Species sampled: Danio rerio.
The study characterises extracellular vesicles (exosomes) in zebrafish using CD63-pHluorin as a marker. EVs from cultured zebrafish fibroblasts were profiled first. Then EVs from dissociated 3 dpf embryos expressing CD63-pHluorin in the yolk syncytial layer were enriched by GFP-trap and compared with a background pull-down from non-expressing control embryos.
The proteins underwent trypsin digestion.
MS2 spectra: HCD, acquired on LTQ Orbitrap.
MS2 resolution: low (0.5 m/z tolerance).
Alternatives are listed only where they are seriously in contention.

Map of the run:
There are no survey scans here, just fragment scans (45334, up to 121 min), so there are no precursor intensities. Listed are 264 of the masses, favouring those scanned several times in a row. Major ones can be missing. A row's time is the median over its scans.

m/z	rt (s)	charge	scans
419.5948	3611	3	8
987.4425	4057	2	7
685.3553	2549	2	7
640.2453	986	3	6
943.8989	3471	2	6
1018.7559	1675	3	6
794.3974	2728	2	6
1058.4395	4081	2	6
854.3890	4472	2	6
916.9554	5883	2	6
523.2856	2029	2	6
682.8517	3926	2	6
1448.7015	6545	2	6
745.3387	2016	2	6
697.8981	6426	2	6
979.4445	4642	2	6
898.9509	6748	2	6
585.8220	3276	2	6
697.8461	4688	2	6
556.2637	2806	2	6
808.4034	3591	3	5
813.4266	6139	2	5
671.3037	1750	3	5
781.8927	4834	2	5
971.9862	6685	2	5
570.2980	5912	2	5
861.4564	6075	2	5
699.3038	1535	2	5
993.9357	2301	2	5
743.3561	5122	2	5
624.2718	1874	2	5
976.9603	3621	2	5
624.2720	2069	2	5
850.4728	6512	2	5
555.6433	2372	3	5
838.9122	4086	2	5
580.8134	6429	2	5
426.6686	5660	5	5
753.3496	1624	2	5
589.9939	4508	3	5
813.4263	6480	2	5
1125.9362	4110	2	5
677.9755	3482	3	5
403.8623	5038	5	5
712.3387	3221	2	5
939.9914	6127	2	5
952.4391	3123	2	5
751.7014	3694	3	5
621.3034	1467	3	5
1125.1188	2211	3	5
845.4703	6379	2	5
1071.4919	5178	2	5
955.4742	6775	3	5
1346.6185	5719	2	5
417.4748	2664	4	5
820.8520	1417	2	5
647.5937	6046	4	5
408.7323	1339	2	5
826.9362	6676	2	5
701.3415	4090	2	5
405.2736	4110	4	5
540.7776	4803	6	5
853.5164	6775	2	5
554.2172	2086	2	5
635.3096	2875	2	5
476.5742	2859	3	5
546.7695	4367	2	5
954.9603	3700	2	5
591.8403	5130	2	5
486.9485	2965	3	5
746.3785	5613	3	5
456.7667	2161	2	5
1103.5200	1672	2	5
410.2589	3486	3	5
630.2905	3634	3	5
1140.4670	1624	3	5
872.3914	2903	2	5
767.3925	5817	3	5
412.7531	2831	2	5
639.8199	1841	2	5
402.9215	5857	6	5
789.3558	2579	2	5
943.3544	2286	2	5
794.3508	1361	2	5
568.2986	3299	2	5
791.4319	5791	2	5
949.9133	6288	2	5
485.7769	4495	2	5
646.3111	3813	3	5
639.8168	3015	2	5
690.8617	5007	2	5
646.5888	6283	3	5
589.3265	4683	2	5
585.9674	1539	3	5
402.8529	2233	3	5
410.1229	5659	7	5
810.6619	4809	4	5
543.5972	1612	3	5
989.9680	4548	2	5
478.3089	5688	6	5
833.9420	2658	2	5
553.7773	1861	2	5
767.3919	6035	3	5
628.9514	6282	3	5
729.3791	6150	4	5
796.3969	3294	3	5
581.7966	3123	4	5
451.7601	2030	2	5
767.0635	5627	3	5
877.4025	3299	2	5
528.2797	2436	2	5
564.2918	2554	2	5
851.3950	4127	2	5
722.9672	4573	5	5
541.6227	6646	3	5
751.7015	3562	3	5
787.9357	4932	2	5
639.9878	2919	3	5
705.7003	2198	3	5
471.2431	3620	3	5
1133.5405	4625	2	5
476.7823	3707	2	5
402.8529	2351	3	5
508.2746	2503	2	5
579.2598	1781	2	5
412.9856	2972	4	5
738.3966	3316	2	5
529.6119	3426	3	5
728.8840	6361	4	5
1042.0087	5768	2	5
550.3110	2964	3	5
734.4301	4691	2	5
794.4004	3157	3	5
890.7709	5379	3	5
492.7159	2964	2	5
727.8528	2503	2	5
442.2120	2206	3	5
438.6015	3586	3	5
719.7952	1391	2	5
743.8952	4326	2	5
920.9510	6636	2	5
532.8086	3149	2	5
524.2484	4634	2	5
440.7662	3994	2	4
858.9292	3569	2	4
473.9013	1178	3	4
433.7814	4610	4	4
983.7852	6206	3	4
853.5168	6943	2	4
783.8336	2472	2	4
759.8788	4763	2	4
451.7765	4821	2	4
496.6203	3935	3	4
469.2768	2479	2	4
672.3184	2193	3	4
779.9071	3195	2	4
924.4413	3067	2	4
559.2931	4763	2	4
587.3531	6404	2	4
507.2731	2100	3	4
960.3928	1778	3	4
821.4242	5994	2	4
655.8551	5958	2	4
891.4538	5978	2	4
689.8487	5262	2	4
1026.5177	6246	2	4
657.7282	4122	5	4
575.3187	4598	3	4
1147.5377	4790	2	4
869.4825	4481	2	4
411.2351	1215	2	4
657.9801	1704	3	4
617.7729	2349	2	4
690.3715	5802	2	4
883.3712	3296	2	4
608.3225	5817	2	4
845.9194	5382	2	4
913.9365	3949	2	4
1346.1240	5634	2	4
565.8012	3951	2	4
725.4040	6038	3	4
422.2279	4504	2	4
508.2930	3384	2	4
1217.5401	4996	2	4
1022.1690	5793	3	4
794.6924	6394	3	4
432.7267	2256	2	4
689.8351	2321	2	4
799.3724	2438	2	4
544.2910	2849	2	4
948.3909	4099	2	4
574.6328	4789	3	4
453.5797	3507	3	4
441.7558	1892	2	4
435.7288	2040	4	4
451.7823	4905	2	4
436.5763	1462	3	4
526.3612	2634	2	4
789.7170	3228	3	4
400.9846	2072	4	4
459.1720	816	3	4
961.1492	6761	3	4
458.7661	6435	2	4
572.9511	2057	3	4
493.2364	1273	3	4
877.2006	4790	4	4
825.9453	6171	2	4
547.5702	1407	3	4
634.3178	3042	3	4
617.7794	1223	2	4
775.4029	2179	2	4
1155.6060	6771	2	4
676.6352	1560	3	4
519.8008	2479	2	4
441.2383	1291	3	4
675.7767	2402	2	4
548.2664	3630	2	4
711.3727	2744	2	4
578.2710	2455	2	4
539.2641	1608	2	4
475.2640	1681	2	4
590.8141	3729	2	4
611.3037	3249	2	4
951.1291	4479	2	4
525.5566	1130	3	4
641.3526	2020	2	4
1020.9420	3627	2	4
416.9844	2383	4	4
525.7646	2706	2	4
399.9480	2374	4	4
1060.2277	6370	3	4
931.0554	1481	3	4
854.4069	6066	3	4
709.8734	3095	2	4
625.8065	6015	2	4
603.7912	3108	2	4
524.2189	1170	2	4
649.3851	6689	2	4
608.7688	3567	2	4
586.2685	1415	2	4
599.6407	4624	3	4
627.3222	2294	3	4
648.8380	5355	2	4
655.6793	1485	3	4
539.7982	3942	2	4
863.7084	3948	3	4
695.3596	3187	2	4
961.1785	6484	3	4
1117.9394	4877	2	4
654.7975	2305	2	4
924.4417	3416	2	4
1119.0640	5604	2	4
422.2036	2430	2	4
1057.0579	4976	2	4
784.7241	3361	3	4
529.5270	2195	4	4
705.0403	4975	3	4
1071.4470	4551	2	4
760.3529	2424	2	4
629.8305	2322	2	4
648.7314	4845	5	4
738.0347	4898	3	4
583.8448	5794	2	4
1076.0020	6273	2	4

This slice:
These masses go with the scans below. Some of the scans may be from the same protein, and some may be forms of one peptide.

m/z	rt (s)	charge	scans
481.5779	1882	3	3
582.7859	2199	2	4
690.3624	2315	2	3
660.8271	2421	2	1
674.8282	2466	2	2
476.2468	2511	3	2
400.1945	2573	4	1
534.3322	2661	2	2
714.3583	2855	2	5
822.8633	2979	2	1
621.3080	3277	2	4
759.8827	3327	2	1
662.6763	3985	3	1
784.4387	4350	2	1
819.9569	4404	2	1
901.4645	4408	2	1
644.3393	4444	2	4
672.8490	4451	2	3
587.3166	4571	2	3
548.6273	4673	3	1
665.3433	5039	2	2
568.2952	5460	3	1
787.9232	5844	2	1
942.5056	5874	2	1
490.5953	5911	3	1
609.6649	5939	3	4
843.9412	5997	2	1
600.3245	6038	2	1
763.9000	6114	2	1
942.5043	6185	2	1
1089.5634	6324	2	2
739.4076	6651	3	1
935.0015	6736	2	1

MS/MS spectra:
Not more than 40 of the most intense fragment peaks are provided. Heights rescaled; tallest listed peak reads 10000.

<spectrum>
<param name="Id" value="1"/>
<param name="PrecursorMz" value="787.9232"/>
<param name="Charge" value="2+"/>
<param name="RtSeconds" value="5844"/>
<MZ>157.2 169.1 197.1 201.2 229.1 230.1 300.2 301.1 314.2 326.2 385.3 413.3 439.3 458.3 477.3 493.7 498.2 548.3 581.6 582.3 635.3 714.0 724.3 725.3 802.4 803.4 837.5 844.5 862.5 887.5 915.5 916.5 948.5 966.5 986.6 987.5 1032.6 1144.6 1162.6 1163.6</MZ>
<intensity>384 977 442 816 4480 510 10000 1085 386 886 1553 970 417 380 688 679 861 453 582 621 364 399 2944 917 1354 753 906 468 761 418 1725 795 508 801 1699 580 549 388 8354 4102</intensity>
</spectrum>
First choice: VEALPVELPEHIASA [secure]
Annotated peaks: a2 (201.2); b2 (229.1); b3 (300.2); a4 (385.3); b4 (413.3); y5 (498.2); y11 2+ (582.3); y7 (724.3); y7 isotope (725.3); y8 (837.5); y9 (966.5); y11-H2O (1144.6); y11 (1162.6); y11 isotope (1163.6)

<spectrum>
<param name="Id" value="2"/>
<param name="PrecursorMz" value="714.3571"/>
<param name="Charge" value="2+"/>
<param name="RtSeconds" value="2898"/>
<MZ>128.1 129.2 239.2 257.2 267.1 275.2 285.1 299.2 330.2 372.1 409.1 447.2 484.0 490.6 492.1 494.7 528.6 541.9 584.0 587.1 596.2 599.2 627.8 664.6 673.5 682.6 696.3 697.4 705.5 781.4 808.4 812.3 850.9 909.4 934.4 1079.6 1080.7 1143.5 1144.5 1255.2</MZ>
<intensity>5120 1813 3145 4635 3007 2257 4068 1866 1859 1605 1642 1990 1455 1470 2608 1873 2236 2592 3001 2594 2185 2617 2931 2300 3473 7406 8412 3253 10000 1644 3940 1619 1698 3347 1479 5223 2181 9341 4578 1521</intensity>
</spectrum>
First choice: [+42.0106]-LESM[+15.9949]TYEQLKK [favoured]
Annotated peaks: a1 (128.1); a2 (257.2); b2-H2O (267.1); y2 (275.2); b2 (285.1); b3 (372.1); y10-H2O 2+ (627.8); p-H2O 2+ (705.5); y6 (808.4); y7 (909.4); y9 (1143.5); y9 isotope (1144.5)

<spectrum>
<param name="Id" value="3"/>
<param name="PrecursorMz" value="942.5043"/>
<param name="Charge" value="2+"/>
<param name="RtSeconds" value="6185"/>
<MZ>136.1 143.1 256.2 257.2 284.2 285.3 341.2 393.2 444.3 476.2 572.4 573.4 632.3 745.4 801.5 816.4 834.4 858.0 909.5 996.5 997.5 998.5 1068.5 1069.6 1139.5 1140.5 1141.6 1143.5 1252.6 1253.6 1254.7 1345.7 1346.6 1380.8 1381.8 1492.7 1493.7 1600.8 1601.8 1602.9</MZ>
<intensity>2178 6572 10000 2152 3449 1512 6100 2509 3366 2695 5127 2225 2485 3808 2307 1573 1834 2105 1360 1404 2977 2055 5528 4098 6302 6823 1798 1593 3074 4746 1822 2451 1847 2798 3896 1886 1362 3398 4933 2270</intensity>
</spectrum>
First choice: [+57.0215]-LLGYQLAAYFDKPTAR [favoured]
Annotated peaks: imm. Y (136.1); a1 (143.1); a2 (256.2); b2 (284.2); b3 (341.2); y4 (444.3); a4 (476.2); y5 (572.4); y5 isotope (573.4); b5 (632.3); b6 (745.4); b7 or y7-H2O (816.4); y7 (834.4); y8 (997.5); y8 isotope (998.5); y9 (1068.5); y9 isotope (1069.6); y10 (1139.5); y11 (1252.6); y12 (1380.8); y14 (1600.8)

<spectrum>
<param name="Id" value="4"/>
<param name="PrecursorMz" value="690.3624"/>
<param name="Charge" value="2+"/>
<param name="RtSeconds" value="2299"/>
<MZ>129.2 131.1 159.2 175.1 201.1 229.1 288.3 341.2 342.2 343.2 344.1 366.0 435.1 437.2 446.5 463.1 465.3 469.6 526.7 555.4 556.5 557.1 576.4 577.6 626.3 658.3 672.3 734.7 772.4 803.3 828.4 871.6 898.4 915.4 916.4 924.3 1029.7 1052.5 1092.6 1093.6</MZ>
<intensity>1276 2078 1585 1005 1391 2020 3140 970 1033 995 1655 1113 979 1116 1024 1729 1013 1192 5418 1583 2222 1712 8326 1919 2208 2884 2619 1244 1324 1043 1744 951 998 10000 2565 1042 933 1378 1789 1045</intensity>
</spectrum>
First choice: VEVHSHNAAFIR [secure]
Annotated peaks: y1 (175.1); a2 (201.1); b2 (229.1); y2 (288.3); y3 (435.1); a4 (437.2); b4 (465.3); y9 2+ (526.7); y10 2+ (576.4); b7 (803.3); y7 (828.4); y8-NH3 (898.4); y8 (915.4); y8 isotope (916.4); y9 (1052.5); b10 (1092.6); b10 isotope (1093.6)

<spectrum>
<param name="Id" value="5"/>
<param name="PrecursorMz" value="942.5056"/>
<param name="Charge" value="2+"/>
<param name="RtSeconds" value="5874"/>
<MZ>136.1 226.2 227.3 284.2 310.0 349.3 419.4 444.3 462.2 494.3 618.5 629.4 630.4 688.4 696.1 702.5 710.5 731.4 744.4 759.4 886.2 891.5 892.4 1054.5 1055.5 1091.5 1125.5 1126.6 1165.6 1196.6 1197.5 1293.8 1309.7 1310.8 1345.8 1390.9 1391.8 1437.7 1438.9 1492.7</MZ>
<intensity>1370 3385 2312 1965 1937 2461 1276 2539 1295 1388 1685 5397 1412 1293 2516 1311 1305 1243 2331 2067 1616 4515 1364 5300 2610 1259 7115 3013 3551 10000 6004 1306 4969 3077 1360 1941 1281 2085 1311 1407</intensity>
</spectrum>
First choice: LLGYQLAAYFDK[+57.0215]PTAR [favoured]
Annotated peaks: imm. Y (136.1); b3 (284.2); a4 (419.4); y4 (444.3); y5 (629.4); y5 isotope (630.4); b6 (688.4); y12-H2O 2+ (710.5); a7 (731.4); y6 (744.4); b7 (759.4); y15 2+ (886.2); y7 (891.5); y7 isotope (892.4); y8 (1054.5); y8 isotope (1055.5); y9 (1125.5); y9 isotope (1126.6); y10 (1196.6); y10 isotope (1197.5); y11 (1309.7); y11 isotope (1310.8); y12 (1437.7); y12 isotope (1438.9)

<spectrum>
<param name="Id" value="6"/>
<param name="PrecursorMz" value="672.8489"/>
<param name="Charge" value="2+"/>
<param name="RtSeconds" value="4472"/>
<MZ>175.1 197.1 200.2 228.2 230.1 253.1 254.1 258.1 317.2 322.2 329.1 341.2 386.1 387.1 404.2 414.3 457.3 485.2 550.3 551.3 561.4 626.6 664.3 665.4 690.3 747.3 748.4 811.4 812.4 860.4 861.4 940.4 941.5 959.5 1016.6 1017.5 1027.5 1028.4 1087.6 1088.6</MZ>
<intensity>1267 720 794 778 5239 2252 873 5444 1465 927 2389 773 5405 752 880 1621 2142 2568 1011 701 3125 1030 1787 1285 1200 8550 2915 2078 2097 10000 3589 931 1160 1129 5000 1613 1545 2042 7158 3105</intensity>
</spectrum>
First choice: [+57.0215]-AEAGVLGEFPAAR [favoured]
Annotated peaks: y1 (175.1); y2-H2O (228.2); a2 (230.1); b2 (258.1); y3 (317.2); b3 (329.1); b4 (386.1); b4 isotope (387.1); y4 (414.3); a5 (457.3); b5 (485.2); y5 (561.4); y6 (690.3); y7 (747.3); y7 isotope (748.4); y8 (860.4); y8 isotope (861.4); y9-H2O (941.5); y9 (959.5); y10 (1016.6); y10 isotope (1017.5); b10 (1028.4); y11 (1087.6); y11 isotope (1088.6)

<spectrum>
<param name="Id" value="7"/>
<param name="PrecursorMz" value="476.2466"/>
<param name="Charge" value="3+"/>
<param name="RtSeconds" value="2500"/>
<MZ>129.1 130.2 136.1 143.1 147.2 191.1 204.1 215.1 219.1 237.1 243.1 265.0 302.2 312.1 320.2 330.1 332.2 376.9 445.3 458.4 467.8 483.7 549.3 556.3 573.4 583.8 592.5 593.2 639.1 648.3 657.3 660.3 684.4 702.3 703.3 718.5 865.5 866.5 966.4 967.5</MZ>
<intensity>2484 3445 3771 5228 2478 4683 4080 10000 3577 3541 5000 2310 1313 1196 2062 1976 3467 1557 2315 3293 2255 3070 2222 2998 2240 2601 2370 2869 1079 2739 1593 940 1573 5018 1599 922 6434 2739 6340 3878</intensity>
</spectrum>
First choice: LESMTYEQLK[+57.0215]K [favoured]
Annotated peaks: y1-H2O (129.1); imm. Y (136.1); y1 (147.2); a2 (215.1); b2 (243.1); a3 (302.2); b3-H2O (312.1); b3 (330.1); y2 (332.2); y3 (445.3); y7 2+ (483.7); y8 2+ (549.3); y4-NH3 (556.3); y4 (573.4); y9-H2O 2+ (583.8); y9 2+ (593.2); y10-H2O 2+ (648.3); y10 2+ (657.3); y5-H2O (684.4); y6 (865.5); y6 isotope (866.5); y7 (966.4); y7 isotope (967.5)

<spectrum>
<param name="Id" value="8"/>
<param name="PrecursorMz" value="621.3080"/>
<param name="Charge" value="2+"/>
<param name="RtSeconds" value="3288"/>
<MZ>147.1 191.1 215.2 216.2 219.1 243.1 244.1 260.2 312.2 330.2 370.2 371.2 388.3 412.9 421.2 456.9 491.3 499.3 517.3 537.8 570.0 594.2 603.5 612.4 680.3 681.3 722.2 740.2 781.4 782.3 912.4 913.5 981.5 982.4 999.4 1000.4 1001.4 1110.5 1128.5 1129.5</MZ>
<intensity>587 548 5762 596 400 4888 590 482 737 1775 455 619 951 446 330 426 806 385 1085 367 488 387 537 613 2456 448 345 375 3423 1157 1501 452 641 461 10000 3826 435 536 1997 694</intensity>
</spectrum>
First choice: LESMTYEQLK [secure]
Annotated peaks: y1 (147.1); a2 (215.2); b2 (243.1); y2 (260.2); b3-H2O (312.2); b3 (330.2); y3-H2O (370.2); y3-NH3 (371.2); y3 (388.3); y7 2+ (456.9); y8-H2O 2+ (491.3); y4-H2O (499.3); y4 (517.3); p-H2O 2+ (612.4); y5 (680.3); y5 isotope (681.3); y6 (781.4); y6 isotope (782.3); y7 (912.4); y7 isotope (913.5); y8-H2O (981.5); y8 (999.4); y8 isotope (1000.4); y9-H2O (1110.5); y9 (1128.5); y9 isotope (1129.5)

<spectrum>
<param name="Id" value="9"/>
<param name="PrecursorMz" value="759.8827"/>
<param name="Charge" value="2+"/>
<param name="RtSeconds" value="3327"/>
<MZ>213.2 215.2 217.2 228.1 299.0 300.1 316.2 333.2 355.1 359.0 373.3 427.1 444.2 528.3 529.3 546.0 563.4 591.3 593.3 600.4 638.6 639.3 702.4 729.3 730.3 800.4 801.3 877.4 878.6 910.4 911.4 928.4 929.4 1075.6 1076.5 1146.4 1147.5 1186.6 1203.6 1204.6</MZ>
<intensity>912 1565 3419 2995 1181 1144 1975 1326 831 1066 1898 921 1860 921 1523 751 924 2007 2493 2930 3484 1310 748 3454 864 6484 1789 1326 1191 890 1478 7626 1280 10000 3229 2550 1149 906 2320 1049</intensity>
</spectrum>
First choice: TDVQFQAEARPSVA [secure]
Annotated peaks: b2 (217.2); b3 (316.2); y4-H2O (355.1); y4 (373.3); b4-NH3 (427.1); b4 (444.2); y5 (529.3); b5 (591.3); y11-H2O 2+ (593.3); y6 (600.4); b6-NH3 (702.4); y7 (729.3); y7 isotope (730.3); y8 (800.4); y8 isotope (801.3); y9-H2O (910.4); y9-NH3 (911.4); y9 (928.4); y9 isotope (929.4); y10 (1075.6); y10 isotope (1076.5); b10 (1146.4); b10 isotope (1147.5); y11-NH3 (1186.6); y11 (1203.6); y11 isotope (1204.6)

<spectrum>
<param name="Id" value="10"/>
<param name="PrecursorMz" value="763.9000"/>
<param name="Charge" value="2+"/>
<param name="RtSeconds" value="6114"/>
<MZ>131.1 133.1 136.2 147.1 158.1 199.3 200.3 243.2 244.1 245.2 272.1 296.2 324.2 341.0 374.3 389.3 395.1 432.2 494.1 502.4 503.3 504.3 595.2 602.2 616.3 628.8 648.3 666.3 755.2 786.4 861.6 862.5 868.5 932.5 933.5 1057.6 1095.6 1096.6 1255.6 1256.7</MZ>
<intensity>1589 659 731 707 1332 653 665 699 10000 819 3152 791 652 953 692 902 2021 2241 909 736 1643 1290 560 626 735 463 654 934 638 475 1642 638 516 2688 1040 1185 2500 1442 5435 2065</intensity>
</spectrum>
First choice: [+57.0215]-TLC[+57.0215]YAVPYIEIK [uncertain]
Annotated peaks: a1 (131.1); imm. Y (136.2); y1 (147.1); y2-NH3 (243.2); a2 (244.1); b2 (272.1); y3 (389.3); b3 (432.2); y4 (502.4); b4 (595.2); b5-H2O (648.3); b5 (666.3); y7 (861.6); y8 (932.5); y8 isotope (933.5); y9 (1095.6); y9 isotope (1096.6); y10 (1255.6); y10 isotope (1256.7)

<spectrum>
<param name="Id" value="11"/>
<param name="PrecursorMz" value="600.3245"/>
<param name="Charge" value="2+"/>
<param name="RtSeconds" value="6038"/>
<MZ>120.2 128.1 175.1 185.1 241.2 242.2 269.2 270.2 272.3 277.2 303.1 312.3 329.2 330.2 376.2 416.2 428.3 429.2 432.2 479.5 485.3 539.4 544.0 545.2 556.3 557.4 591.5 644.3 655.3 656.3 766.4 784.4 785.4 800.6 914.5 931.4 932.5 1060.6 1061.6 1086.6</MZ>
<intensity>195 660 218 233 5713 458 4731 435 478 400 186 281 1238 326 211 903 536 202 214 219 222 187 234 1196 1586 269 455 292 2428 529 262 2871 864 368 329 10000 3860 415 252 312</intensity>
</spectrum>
First choice: [+26.0157]-LEFEVQVGPR [probable]
Annotated peaks: imm. F (120.2); y1 (175.1); a2 (241.2); b2 (269.2); y2 (272.3); y3-NH3 (312.3); y3 (329.2); b3 (416.2); y4 (428.3); y4 isotope (429.2); y5-NH3 (539.4); b4 (545.2); y5 (556.3); y5 isotope (557.4); p-H2O 2+ (591.5); b5 (644.3); y6 (655.3); y6 isotope (656.3); y7-H2O (766.4); y7 (784.4); y7 isotope (785.4); y8-NH3 (914.5); y8 (931.4); y8 isotope (932.5); y9 (1060.6); y9 isotope (1061.6)

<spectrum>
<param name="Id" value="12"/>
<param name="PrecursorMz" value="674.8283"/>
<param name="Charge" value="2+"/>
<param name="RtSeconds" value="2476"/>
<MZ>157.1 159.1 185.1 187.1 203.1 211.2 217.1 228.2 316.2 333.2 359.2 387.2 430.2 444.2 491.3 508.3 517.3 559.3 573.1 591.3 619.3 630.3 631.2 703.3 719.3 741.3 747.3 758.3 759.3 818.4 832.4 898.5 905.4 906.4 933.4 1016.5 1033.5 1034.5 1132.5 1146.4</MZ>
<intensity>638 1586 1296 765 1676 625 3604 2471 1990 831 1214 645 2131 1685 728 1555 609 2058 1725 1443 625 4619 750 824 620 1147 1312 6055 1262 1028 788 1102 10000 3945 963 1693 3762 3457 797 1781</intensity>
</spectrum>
Compared with scan 9, the neutral mass is about 170.11 Da lighter. The peaks in common include scan 9's b2, b3, b4, b5 and b10. Shifted by that mass: scan 9's y4 to 203.1 (y2 here), y5 to 359.2 (y3 here), y6 to 430.2 (y4 here), y7 to 559.3 (y5 here), y8 to 630.3 (y6 here).
First choice: TDVQFQAEARPS [secure]
Annotated peaks: y2-H2O (185.1); y2 (203.1); b2 (217.1); b3 (316.2); y3 (359.2); y4 (430.2); b4 (444.2); y9-H2O 2+ (508.3); y9 2+ (517.3); y5 (559.3); b5 (591.3); y6 (630.3); y6 isotope (631.2); b6 (719.3); y7-NH3 (741.3); y7 (758.3); y7 isotope (759.3); y8 (905.4); y8 isotope (906.4); y9-NH3 (1016.5); y9 (1033.5); y10 (1132.5); b10 (1146.4)

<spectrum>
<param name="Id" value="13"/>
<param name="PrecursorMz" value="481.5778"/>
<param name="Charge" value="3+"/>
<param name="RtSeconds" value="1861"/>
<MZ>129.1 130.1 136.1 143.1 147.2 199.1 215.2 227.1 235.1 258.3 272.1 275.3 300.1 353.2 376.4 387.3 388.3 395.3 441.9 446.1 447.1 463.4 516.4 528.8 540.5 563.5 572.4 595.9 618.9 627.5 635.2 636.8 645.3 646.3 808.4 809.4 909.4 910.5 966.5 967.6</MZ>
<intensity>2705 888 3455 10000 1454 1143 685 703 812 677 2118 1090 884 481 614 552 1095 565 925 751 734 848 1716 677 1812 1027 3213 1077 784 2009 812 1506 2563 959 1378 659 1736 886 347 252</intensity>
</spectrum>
First choice: [+57.0215]-LESM[+15.9949]TYEQLKK [probable]
Annotated peaks: y1-H2O (129.1); imm. Y (136.1); a1 (143.1); y1 (147.2); a2 (272.1); y2 (275.3); b2 (300.1); b3 (387.3); y3 (388.3); y4 (516.4); y8 2+ (528.8); y9-H2O 2+ (563.5); y9 2+ (572.4); b5 (635.2); y10 2+ (636.8); y5 (645.3); y5 isotope (646.3); y6 (808.4); y6 isotope (809.4); y7 (909.4); y7 isotope (910.5)

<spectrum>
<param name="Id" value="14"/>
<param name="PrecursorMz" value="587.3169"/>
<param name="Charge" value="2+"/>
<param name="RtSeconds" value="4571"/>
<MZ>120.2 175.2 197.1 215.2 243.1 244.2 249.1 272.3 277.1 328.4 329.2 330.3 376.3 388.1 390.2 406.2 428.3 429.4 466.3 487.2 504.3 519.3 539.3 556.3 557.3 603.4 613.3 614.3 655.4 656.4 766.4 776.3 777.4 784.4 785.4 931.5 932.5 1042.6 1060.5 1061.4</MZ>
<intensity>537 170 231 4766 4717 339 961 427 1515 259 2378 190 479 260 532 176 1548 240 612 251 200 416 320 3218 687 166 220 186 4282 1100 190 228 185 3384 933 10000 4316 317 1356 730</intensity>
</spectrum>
Against scan 11, this peptide measures about 26.02 Da lighter. Shared peaks include that scan's y2, y3, y4, y5, y6, y7, y8 and y9. Moved by the same mass: scan 11's b2 to 243.1, b3 to 390.2, b4 to 519.3.
First choice: LEFEVQVGPR [secure]
Annotated peaks: imm. F (120.2); y1 (175.2); a2 (215.2); b2 (243.1); y2 (272.3); y6 2+ (328.4); y3 (329.2); b3 (390.2); y4 (428.3); y4 isotope (429.4); y8 2+ (466.3); b4 (519.3); y5-NH3 (539.3); y5 (556.3); y5 isotope (557.3); y6 (655.4); y6 isotope (656.4); y7-H2O (766.4); y7 (784.4); y7 isotope (785.4); y8 (931.5); y8 isotope (932.5); y9-H2O (1042.6); y9 (1060.5); y9 isotope (1061.4)

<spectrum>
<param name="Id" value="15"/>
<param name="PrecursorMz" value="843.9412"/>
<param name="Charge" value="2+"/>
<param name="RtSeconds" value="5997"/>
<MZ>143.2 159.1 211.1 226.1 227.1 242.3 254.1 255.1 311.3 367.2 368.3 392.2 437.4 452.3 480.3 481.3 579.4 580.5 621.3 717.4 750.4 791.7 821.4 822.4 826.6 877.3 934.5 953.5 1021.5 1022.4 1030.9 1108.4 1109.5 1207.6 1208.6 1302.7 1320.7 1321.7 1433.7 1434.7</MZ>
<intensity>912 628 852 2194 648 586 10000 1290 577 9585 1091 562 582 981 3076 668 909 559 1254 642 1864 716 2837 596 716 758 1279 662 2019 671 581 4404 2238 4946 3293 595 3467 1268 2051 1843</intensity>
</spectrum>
First choice: [+26.0157]-VQLIVSSIAENDNMK [favoured]
Annotated peaks: a2 (226.1); b2 (254.1); b3 (367.2); b3 isotope (368.3); y3 (392.2); a4 (452.3); b4 (480.3); b4 isotope (481.3); b5 (579.4); y5 (621.3); y13 2+ (717.4); y6 (750.4); y7 (821.4); y7 isotope (822.4); y8 (934.5); y9 (1021.5); y9 isotope (1022.4); y10 (1108.4); y10 isotope (1109.5); y11 (1207.6); y11 isotope (1208.6); y12-H2O (1302.7); y12 (1320.7); y12 isotope (1321.7); y13 (1433.7); y13 isotope (1434.7)

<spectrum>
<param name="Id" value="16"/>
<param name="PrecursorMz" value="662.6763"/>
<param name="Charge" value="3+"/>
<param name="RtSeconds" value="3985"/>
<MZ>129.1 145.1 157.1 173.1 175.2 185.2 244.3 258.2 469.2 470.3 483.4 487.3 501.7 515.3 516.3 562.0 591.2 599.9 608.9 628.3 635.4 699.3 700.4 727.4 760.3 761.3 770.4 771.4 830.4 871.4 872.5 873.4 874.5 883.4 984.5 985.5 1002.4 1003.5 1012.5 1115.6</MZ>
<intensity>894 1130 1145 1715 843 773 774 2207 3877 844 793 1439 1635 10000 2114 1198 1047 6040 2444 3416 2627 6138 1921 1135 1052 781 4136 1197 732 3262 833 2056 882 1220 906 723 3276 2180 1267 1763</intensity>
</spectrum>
First choice: ATNSEKEIELTAALPS[+27.9949]QR [probable]
Annotated peaks: a2 (145.1); y1-H2O (157.1); b2 (173.1); y1 (175.2); y4 2+ (258.2); b9 2+ (501.7); y4 (515.3); y4 isotope (516.3); b11-H2O 2+ (599.9); b11 2+ (608.9); y5 (628.3); b12-H2O 2+ (635.4); y6 (699.3); y6 isotope (700.4); b14-H2O 2+ (727.4); b7 (760.3); y7 (770.4); y7 isotope (771.4); y8 (871.4); y8 isotope (872.5); b8 (873.4); b8 isotope (874.5); y9 (984.5); y9 isotope (985.5); b9 (1002.4); b9 isotope (1003.5); b10 (1115.6)

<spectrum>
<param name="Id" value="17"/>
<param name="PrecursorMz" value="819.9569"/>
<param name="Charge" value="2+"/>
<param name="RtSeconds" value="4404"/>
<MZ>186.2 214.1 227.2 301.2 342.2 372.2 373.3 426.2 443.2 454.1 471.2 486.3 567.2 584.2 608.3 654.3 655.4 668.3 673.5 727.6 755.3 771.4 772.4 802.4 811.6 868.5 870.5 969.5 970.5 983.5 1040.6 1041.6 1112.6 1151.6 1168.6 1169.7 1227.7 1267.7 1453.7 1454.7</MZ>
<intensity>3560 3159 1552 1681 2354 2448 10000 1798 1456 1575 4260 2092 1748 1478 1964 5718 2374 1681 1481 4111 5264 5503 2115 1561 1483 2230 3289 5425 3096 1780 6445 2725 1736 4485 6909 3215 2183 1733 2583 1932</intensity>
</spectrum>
First choice: ASVNVQATITPALPEK [secure]
Annotated peaks: b4 (372.2); y3 (373.3); a5 (443.2); b5-NH3 (454.1); b5 (471.2); y4 (486.3); y6 (654.3); y6 isotope (655.4); y7 (755.3); b8 (771.4); b8 isotope (772.4); y8 (868.5); y9 (969.5); y9 isotope (970.5); y10 (1040.6); y10 isotope (1041.6); y11-NH3 (1151.6); y11 (1168.6); y11 isotope (1169.7); y12 (1267.7)

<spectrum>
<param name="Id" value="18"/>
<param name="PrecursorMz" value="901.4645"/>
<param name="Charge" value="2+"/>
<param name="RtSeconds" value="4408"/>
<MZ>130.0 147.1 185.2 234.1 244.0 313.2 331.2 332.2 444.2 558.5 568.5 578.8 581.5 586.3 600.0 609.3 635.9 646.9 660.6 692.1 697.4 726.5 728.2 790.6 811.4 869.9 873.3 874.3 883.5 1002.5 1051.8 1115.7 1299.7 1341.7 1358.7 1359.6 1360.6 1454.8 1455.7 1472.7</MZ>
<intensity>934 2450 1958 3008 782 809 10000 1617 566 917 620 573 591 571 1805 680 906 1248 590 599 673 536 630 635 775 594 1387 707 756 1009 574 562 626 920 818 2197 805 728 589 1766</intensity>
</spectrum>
Against scan 16, this peptide measures about 184.09 Da lighter. Recurring here: that scan's b8, b9 and b10. Moved by the same mass: that scan's y4 to 331.2 (y3 here), y5 to 444.2 (y4 here), y7 to 586.3 (y6 here).
First choice: ATNSEKEIELTAALPSQ [secure]
Annotated peaks: y1-NH3 (130.0); y1 (147.1); y2 (234.1); y3-H2O (313.2); y3 (331.2); y4 (444.2); b10 2+ (558.5); y6 (586.3); b11-H2O 2+ (600.0); b8 (873.3); b8 isotope (874.3); b9 (1002.5); b10 (1115.7); y12 (1299.7); b13-NH3 (1341.7); b13 (1358.7); b14-NH3 (1454.8); b14-NH3 isotope (1455.7)

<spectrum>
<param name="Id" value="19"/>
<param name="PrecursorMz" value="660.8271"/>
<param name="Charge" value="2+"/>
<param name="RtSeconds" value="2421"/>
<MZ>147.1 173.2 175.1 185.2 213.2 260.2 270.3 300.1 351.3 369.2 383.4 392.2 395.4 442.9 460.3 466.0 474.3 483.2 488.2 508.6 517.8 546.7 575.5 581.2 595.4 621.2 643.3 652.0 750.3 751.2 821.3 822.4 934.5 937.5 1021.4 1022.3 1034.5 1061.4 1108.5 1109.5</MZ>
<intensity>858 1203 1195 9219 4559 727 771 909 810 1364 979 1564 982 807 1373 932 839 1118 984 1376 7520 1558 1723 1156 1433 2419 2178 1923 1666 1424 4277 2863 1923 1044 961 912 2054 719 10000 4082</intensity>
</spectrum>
First choice: IVSSIAENDNMK [secure]
Annotated peaks: y1 (147.1); a2 (185.2); b2 (213.2); y2-H2O (260.2); b3 (300.1); b4-H2O (369.2); y3 (392.2); y11-H2O 2+ (595.4); y5 (621.2); p-H2O 2+ (652.0); y6 (750.3); y7 (821.3); y7 isotope (822.4); y8 (934.5); y9 (1021.4); y10 (1108.5); y10 isotope (1109.5)

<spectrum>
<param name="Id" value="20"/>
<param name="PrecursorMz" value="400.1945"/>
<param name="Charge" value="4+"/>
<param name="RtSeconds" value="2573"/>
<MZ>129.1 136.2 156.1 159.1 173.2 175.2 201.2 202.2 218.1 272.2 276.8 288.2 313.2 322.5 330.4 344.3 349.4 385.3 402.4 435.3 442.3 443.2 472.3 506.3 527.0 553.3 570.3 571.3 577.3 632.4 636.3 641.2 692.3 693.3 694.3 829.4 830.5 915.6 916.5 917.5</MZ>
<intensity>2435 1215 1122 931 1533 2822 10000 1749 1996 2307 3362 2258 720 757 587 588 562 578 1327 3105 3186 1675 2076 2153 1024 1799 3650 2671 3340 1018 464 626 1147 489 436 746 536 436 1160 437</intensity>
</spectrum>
Against scan 4, this peptide measures about 218.04 Da heavier. Recurring here: scan 4's y1, y2 and y3.
First choice: GC[+57.0215]VEVHSHN[+0.9840]AAFIR [secure]
Annotated peaks: b3 2+ (159.1); y1 (175.2); b2 (218.1); y2 (288.2); b7 2+ (385.3); y3 (435.3); y4 (506.3); y5 (577.3); y11-H2O 2+ (632.4); y11 2+ (641.2); y6 (692.3); y6 isotope (693.3); y7 (829.4); y8 (916.5); y8 isotope (917.5)

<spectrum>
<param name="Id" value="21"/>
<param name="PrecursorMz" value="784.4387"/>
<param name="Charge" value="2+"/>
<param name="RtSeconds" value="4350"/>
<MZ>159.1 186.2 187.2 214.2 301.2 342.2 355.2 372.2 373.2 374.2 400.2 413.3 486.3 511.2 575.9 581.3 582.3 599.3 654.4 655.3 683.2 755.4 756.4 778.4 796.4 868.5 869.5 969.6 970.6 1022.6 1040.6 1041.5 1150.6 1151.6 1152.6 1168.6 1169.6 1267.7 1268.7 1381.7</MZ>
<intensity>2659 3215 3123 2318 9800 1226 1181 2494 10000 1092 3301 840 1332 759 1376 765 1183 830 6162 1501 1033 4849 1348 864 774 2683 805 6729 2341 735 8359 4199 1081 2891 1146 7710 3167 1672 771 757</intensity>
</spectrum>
Against scan 17, this peptide measures about 71.04 Da lighter. Shared peaks include scan 17's y4, y6, y7, y8, y9, y10, y11 and y12. Shifted by that mass: that scan's b4 to 301.2 (b3 here), b5 to 400.2 (b4 here).
First choice: SVNVQATITPALPEK [secure]
Annotated peaks: a2 (159.1); b3 (301.2); y3-H2O (355.2); a4 (372.2); y3 (373.2); y3 isotope (374.2); b4 (400.2); y4 (486.3); b5-NH3 (511.2); y11-H2O 2+ (575.9); b6-H2O (581.3); b6-NH3 (582.3); b6 (599.3); y6 (654.4); y6 isotope (655.3); b7-NH3 (683.2); y7 (755.4); y7 isotope (756.4); b8-NH3 (796.4); y8 (868.5); y8 isotope (869.5); y9 (969.6); y9 isotope (970.6); y10-H2O (1022.6); y10 (1040.6); y10 isotope (1041.5); y11-H2O (1150.6); y11-NH3 (1151.6); y11-NH3 isotope (1152.6); y11 (1168.6); y11 isotope (1169.6); y12 (1267.7); y12 isotope (1268.7); y13 (1381.7)

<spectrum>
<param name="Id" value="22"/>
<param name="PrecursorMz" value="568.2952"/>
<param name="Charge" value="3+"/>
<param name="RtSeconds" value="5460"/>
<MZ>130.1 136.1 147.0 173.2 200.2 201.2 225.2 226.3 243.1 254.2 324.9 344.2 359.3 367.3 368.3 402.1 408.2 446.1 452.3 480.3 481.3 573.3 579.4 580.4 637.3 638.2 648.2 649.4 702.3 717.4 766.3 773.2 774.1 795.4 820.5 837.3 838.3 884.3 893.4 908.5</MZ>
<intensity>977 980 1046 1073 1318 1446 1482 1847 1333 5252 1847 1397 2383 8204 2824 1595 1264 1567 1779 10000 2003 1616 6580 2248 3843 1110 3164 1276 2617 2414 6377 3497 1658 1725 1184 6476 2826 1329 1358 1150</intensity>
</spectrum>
First choice: [+26.0157]-VQLIVSSIAENDNM[+15.9949]K [probable]
Annotated peaks: y1-NH3 (130.1); y1 (147.0); b2 (254.2); b3 (367.3); b3 isotope (368.3); y3 (408.2); a4 (452.3); b4 (480.3); b4 isotope (481.3); b5 (579.4); b5 isotope (580.4); y5 (637.3); y5 isotope (638.2); b12 2+ (648.2); y6 (766.3); y7 (837.3); y7 isotope (838.3)

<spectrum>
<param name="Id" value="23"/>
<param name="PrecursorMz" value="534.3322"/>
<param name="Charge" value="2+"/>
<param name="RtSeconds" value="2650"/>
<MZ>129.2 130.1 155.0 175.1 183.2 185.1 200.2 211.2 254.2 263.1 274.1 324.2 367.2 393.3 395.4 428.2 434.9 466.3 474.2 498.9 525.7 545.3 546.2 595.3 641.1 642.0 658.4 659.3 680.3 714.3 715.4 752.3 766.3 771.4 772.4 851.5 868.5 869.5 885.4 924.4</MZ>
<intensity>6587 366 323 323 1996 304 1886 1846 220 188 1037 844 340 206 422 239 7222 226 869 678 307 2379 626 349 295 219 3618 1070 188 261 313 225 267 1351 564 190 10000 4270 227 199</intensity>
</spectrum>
First choice: AKPLLAAEVR [secure]
Annotated peaks: y1 (175.1); b2-NH3 (183.2); b2 (200.2); y2 (274.1); b7-H2O 2+ (324.2); b4-NH3 (393.3); y8 2+ (434.9); y4 (474.2); y9 2+ (498.9); y5 (545.3); y5 isotope (546.2); y6 (658.4); y6 isotope (659.3); y7 (771.4); y7 isotope (772.4); y8-NH3 (851.5); y8 (868.5); y8 isotope (869.5)

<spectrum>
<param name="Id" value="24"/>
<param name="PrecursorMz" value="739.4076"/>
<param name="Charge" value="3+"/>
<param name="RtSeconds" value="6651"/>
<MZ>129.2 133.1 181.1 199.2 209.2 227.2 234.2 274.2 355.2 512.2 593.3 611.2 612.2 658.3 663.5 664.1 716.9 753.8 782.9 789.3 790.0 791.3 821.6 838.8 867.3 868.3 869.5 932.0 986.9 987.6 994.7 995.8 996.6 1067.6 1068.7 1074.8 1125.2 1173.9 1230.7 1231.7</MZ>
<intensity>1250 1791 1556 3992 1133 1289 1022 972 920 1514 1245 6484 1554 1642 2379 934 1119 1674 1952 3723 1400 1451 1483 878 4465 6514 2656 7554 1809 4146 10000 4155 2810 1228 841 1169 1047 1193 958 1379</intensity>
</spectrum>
Compared with scan 23, the neutral mass is about 1148.55 Da heavier. Recurring here: that scan's y2, y6 and y8.
First choice: [+42.0106]-ALQEGVAFQYAKPLLAAEVR [favoured]
Annotated peaks: a2 (199.2); b2-H2O (209.2); b2 (227.2); y2 (274.2); b3 (355.2); b11 2+ (611.2); y6 (658.3); y18 3+ (664.1); y13 2+ (753.8); y14 2+ (789.3); y15 2+ (838.8); y16 2+ (867.3); y8 (868.3); y8 isotope (869.5); y9 (996.6); y10 (1067.6); y10 isotope (1068.7); y11 (1230.7)

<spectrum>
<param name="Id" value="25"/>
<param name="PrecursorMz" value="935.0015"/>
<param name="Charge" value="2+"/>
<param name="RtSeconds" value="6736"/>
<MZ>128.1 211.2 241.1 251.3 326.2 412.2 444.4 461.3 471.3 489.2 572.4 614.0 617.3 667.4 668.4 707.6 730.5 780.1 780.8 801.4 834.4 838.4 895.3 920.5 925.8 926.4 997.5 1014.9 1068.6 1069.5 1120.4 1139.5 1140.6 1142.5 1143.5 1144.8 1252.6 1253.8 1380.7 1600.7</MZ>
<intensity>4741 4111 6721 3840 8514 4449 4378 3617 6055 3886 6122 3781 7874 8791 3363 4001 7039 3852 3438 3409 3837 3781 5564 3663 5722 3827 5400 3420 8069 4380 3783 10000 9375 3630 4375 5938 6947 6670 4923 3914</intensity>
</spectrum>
First choice: [+42.0106]-LLGYQLAAYFDKPTAR [probable]
Annotated peaks: a1 (128.1); a2 (241.1); b2-H2O (251.3); b3 (326.2); y4 (444.4); b4-H2O (471.3); b4 (489.2); y5 (572.4); b5 (617.3); b6 (730.5); b7 (801.4); y7 (834.4); p-H2O 2+ (925.8); y8 (997.5); y9 (1068.6); y9 isotope (1069.5); y10 (1139.5); y11 (1252.6); y11 isotope (1253.8); y12 (1380.7); y14 (1600.7)

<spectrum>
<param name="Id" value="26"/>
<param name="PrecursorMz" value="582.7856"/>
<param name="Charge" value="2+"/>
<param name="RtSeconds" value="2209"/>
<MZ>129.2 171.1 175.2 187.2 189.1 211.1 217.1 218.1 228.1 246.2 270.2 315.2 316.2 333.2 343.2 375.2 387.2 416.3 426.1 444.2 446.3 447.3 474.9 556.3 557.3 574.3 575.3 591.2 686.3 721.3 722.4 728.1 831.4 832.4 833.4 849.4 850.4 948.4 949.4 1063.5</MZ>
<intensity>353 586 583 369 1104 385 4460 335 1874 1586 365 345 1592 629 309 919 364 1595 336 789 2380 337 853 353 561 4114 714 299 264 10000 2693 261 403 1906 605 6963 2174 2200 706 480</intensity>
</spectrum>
Relative to scan 12, the neutral mass is about 184.09 Da lighter. The peaks in common include scan 12's b2, b3, b4 and b5. Shifted by that mass: that scan's y3 to 175.2 (y1 here), y4 to 246.2 (y2 here), y5 to 375.2 (y3 here), y6 to 446.3 (y4 here), y7 to 574.3 (y5 here).
First choice: TDVQFQAEAR [secure]
Annotated peaks: y1 (175.2); a2 (189.1); b2 (217.1); y2-H2O (228.1); y2 (246.2); b3 (316.2); y3 (375.2); y7-H2O 2+ or a4 (416.3); b4-H2O (426.1); b4 (444.2); y4 (446.3); y4 isotope (447.3); y8 2+ (474.9); y5-H2O (556.3); y5-NH3 (557.3); y5 (574.3); y5 isotope (575.3); b5 (591.2); y6 (721.3); y6 isotope (722.4); y7-H2O (831.4); y7-NH3 (832.4); y7-NH3 isotope (833.4); y7 (849.4); y7 isotope (850.4); y8 (948.4); y8 isotope (949.4); y9 (1063.5)

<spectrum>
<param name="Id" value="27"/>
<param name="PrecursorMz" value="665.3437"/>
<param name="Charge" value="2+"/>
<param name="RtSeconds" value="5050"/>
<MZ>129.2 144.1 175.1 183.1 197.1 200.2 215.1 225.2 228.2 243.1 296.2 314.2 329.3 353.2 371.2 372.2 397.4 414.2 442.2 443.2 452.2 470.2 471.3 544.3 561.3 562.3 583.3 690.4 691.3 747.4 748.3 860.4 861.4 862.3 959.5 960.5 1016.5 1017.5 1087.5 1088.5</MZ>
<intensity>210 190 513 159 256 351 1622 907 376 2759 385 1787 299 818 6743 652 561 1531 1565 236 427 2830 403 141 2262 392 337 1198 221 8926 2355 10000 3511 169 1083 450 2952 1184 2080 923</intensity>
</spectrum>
First choice: [+42.0106]-AEAGVLGEFPAAR [favoured]
Annotated peaks: y1 (175.1); a2 (215.1); b2-H2O (225.2); y2-H2O (228.2); b2 (243.1); b3-H2O (296.2); b3 (314.2); b4-H2O (353.2); b4 (371.2); b4 isotope (372.2); y4-NH3 (397.4); y4 (414.2); a5 (442.2); b5-H2O (452.2); b5 (470.2); y5-NH3 (544.3); y5 (561.3); y5 isotope (562.3); b6 (583.3); y6 (690.4); y6 isotope (691.3); y7 (747.4); y7 isotope (748.3); y8 (860.4); y8 isotope (861.4); y9 (959.5); y9 isotope (960.5); y10 (1016.5); y10 isotope (1017.5); y11 (1087.5); y11 isotope (1088.5)

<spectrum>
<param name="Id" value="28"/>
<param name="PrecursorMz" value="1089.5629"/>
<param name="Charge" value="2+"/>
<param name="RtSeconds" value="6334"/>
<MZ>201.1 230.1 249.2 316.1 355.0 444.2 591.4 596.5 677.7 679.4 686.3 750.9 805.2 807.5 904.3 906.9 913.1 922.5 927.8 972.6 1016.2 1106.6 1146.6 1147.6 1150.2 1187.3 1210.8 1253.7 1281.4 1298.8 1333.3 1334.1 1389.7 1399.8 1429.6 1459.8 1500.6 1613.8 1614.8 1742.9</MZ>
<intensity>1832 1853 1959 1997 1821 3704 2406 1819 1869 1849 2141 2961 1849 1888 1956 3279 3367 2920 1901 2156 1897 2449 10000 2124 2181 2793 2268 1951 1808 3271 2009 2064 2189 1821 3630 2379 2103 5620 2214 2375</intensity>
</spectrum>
Compared with scan 9, the neutral mass is about 659.36 Da heavier. Shared peaks include scan 9's b3, b4, b5 and b10. Moved by the same mass: scan 9's y8 to 1459.8 (y14 here).
First choice: TDVQFQAEARPSVALQTFAV [probable]
Annotated peaks: b3 (316.1); b4 (444.2); b5 (591.4); b14 2+ (750.9); b15 2+ (807.5); b17-H2O 2+ (913.1); y18-H2O 2+ or b9-H2O (972.6); b10 (1146.6); b10 isotope (1147.6); b13 (1429.6); y14 (1459.8); b14 (1500.6); b15 (1613.8); b15 isotope (1614.8)

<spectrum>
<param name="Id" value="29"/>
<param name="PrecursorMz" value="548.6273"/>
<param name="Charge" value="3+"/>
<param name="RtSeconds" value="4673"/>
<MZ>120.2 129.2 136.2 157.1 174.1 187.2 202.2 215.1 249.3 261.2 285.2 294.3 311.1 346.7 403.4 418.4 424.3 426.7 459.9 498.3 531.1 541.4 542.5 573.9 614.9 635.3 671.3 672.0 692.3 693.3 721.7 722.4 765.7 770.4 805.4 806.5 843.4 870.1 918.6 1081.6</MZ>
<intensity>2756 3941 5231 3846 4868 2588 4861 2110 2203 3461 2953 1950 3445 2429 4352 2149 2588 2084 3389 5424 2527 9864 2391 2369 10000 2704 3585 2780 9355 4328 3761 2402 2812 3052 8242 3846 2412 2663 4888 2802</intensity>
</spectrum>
First choice: NSTLFYIIGHHSVR [secure]
Annotated peaks: imm. F (120.2); imm. Y (136.2); y1-H2O (157.1); a2 (174.1); b2 (202.2); b3-H2O (285.2); y6 2+ (346.7); y7 2+ (403.4); y8 2+ (459.9); y4 (498.3); y9 2+ (541.4); b10 2+ (573.9); y10 2+ (614.9); y5 (635.3); y11 2+ (671.3); y6 (692.3); y6 isotope (693.3); y12 2+ (721.7); y13 2+ (765.7); y7 (805.4); y7 isotope (806.5); y8 (918.6); y9 (1081.6)

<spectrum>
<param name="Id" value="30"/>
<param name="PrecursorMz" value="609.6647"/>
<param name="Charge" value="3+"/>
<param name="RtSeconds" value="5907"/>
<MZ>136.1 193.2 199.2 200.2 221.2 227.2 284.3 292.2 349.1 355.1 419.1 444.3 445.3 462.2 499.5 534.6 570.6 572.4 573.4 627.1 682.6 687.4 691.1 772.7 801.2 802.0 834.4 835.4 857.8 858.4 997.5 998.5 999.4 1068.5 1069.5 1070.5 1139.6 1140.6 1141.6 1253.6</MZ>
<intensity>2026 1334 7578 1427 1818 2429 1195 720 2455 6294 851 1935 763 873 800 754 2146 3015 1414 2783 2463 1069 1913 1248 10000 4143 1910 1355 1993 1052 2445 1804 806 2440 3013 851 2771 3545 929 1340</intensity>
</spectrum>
Against scan 25, the neutral mass is about 42.02 Da lighter. Shared peaks include scan 25's y4, y5, y7, y8, y9 and y10. Moved by the same mass: scan 25's b3 to 284.3.
First choice: LLGYQLAAYFDKPTAR [secure]
Annotated peaks: imm. Y (136.1); a2 (199.2); b2 (227.2); b3 (284.3); y4 (444.3); y4 isotope (445.3); y8 2+ (499.5); y10 2+ (570.6); y5 (572.4); y5 isotope (573.4); y11 2+ (627.1); y6 (687.4); y12 2+ (691.1); y13 2+ (772.7); y14 2+ (801.2); y7 (834.4); y15 2+ (857.8); y8 (997.5); y8 isotope (998.5); y9 (1068.5); y10 (1139.6); b10 (1140.6); b10 isotope (1141.6)

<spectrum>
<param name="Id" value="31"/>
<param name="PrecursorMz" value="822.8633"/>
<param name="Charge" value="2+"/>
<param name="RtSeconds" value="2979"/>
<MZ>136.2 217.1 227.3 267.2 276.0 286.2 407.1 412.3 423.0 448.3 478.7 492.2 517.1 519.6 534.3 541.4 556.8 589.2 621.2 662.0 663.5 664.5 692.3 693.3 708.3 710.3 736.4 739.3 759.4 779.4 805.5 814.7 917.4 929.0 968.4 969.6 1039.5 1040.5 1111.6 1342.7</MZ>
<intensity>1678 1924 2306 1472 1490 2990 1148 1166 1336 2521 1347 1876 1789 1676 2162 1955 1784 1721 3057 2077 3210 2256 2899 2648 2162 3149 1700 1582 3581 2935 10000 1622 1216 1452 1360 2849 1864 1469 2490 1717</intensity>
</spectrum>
First choice: DTSSGSAAASFEQMQK [probable]
Annotated peaks: b2 (217.1); a3 (276.0); b3-H2O (286.2); b5 (448.3); y4 (534.3); b7-NH3 (589.2); y5 (663.5); y8 (968.4); y9 (1039.5); y9 isotope (1040.5); b12 (1111.6)

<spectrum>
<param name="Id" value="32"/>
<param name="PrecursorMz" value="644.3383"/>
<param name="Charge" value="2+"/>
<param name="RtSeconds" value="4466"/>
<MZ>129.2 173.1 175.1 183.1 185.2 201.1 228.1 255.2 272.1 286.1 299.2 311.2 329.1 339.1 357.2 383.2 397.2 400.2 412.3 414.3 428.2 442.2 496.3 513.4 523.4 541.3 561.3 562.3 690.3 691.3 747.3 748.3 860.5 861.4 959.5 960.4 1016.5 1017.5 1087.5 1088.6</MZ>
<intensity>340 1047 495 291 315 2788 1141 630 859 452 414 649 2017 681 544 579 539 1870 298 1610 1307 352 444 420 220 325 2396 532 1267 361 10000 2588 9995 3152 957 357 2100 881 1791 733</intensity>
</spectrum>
First choice: AEAGVLGEFPAAR [secure]
Annotated peaks: a2 (173.1); y1 (175.1); b2-H2O (183.1); b2 (201.1); y2-H2O (228.1); b3 (272.1); y3-H2O (299.2); b4-H2O (311.2); b4 (329.1); y4-NH3 (397.2); a5 (400.2); y4 (414.3); b5 (428.2); a6 (513.4); b6-H2O (523.4); b6 (541.3); y5 (561.3); y5 isotope (562.3); y6 (690.3); y6 isotope (691.3); y7 (747.3); y7 isotope (748.3); y8 (860.5); y8 isotope (861.4); y9 (959.5); y9 isotope (960.4); y10 (1016.5); y10 isotope (1017.5); y11 (1087.5); y11 isotope (1088.6)

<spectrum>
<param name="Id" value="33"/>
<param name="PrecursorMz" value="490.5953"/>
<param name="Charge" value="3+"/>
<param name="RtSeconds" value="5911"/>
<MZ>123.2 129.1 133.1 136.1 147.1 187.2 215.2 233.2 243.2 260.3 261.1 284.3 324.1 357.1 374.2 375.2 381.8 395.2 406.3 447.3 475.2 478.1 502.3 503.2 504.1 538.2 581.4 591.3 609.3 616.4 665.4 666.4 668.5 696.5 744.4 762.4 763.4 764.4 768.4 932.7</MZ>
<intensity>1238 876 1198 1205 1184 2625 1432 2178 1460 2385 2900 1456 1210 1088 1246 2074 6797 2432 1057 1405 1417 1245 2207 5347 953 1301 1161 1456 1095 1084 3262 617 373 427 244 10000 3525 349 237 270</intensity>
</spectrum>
First choice: TLC[+57.0215]YAVPYIEIK [secure]
Annotated peaks: y1-H2O (129.1); imm. Y (136.1); y1 (147.1); a2 (187.2); b2 (215.2); y2-NH3 (243.2); y2 (260.3); b3-H2O (357.1); b3 (375.2); y6 2+ (381.8); y4 (502.3); b4 (538.2); b5-H2O (591.3); b5 (609.3); y5 (665.4); y5 isotope (666.4); y6-H2O (744.4); y6 (762.4); y6 isotope (763.4); y8 (932.7)

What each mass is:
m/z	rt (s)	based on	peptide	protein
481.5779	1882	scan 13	[+57.0215]-LESM[+15.9949]TYEQLKK	vtg1
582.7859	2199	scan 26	TDVQFQAEAR	vtg1
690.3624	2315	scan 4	VEVHSHNAAFIR	vtg1
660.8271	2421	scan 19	IVSSIAENDNMK	vtg1
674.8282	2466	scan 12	TDVQFQAEARPS	vtg1
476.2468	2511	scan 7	LESMTYEQLK[+57.0215]K (uncertain)	vtg1, if the peptide is right
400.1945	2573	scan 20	GC[+57.0215]VEVHSHN[+0.9840]AAFIR	vtg1
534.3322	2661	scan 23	AKPLLAAEVR	vtg1
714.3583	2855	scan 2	[+42.0106]-LESM[+15.9949]TYEQLKK (uncertain)	vtg1, if the peptide is right
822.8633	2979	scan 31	DTSSGSAAASFEQMQK	vtg1
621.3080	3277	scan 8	LESMTYEQLK	vtg1
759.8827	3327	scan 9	TDVQFQAEARPSVA	vtg1
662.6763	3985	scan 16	ATNSEKEIELTAALPS[+27.9949]QR	vtg1
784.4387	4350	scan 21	SVNVQATITPALPEK	vtg1
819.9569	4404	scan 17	ASVNVQATITPALPEK	vtg1
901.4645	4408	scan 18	ATNSEKEIELTAALPSQ	vtg1
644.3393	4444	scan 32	AEAGVLGEFPAAR	vtg1
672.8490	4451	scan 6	[+57.0215]-AEAGVLGEFPAAR (uncertain)	vtg1, if the peptide is right
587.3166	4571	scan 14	LEFEVQVGPR	vtg1
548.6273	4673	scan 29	NSTLFYIIGHHSVR	vtg1
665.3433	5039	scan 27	[+42.0106]-AEAGVLGEFPAAR (uncertain)	vtg1, if the peptide is right
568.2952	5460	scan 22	[+26.0157]-VQLIVSSIAENDNM[+15.9949]K	vtg1
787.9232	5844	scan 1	VEALPVELPEHIASA	vtg1
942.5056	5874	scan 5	LLGYQLAAYFDK[+57.0215]PTAR (uncertain)	vtg1, if the peptide is right
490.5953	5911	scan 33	TLC[+57.0215]YAVPYIEIK	vtg1
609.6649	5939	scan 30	LLGYQLAAYFDKPTAR	vtg1
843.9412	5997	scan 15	[+26.0157]-VQLIVSSIAENDNMK (uncertain)	vtg1, if the peptide is right
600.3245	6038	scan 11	[+26.0157]-LEFEVQVGPR	vtg1
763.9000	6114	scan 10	[+57.0215]-TLC[+57.0215]YAVPYIEIK (uncertain)	vtg1, if the peptide is right
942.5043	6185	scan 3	[+57.0215]-LLGYQLAAYFDKPTAR (uncertain)	vtg1, if the peptide is right
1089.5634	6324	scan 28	TDVQFQAEARPSVALQTFAV	vtg1
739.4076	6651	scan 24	[+42.0106]-ALQEGVAFQYAKPLLAAEVR (uncertain)	vtg1, if the peptide is right
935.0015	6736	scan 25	[+42.0106]-LLGYQLAAYFDKPTAR	vtg1

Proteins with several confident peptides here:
- Scans 1, 4, 8, 9, 11, 12, 13, 14, 16, 17, 18, 19, 20, 21, 22, 23, 25, 26, 28, 29, 30, 31, 32 and 33: 22 peptides of Vitellogenin 1 (vtg1, Q1LWN2). These scans cover residues 780-789, 812-858, 897-911, 969-1008, 1022-1031, 1142-1157, 1183-1213, 1245-1257 and 1294-1311 of its 1362 residues. Scans 2, 3, 5, 6, 7, 10, 15, 24 and 27 may belong here too.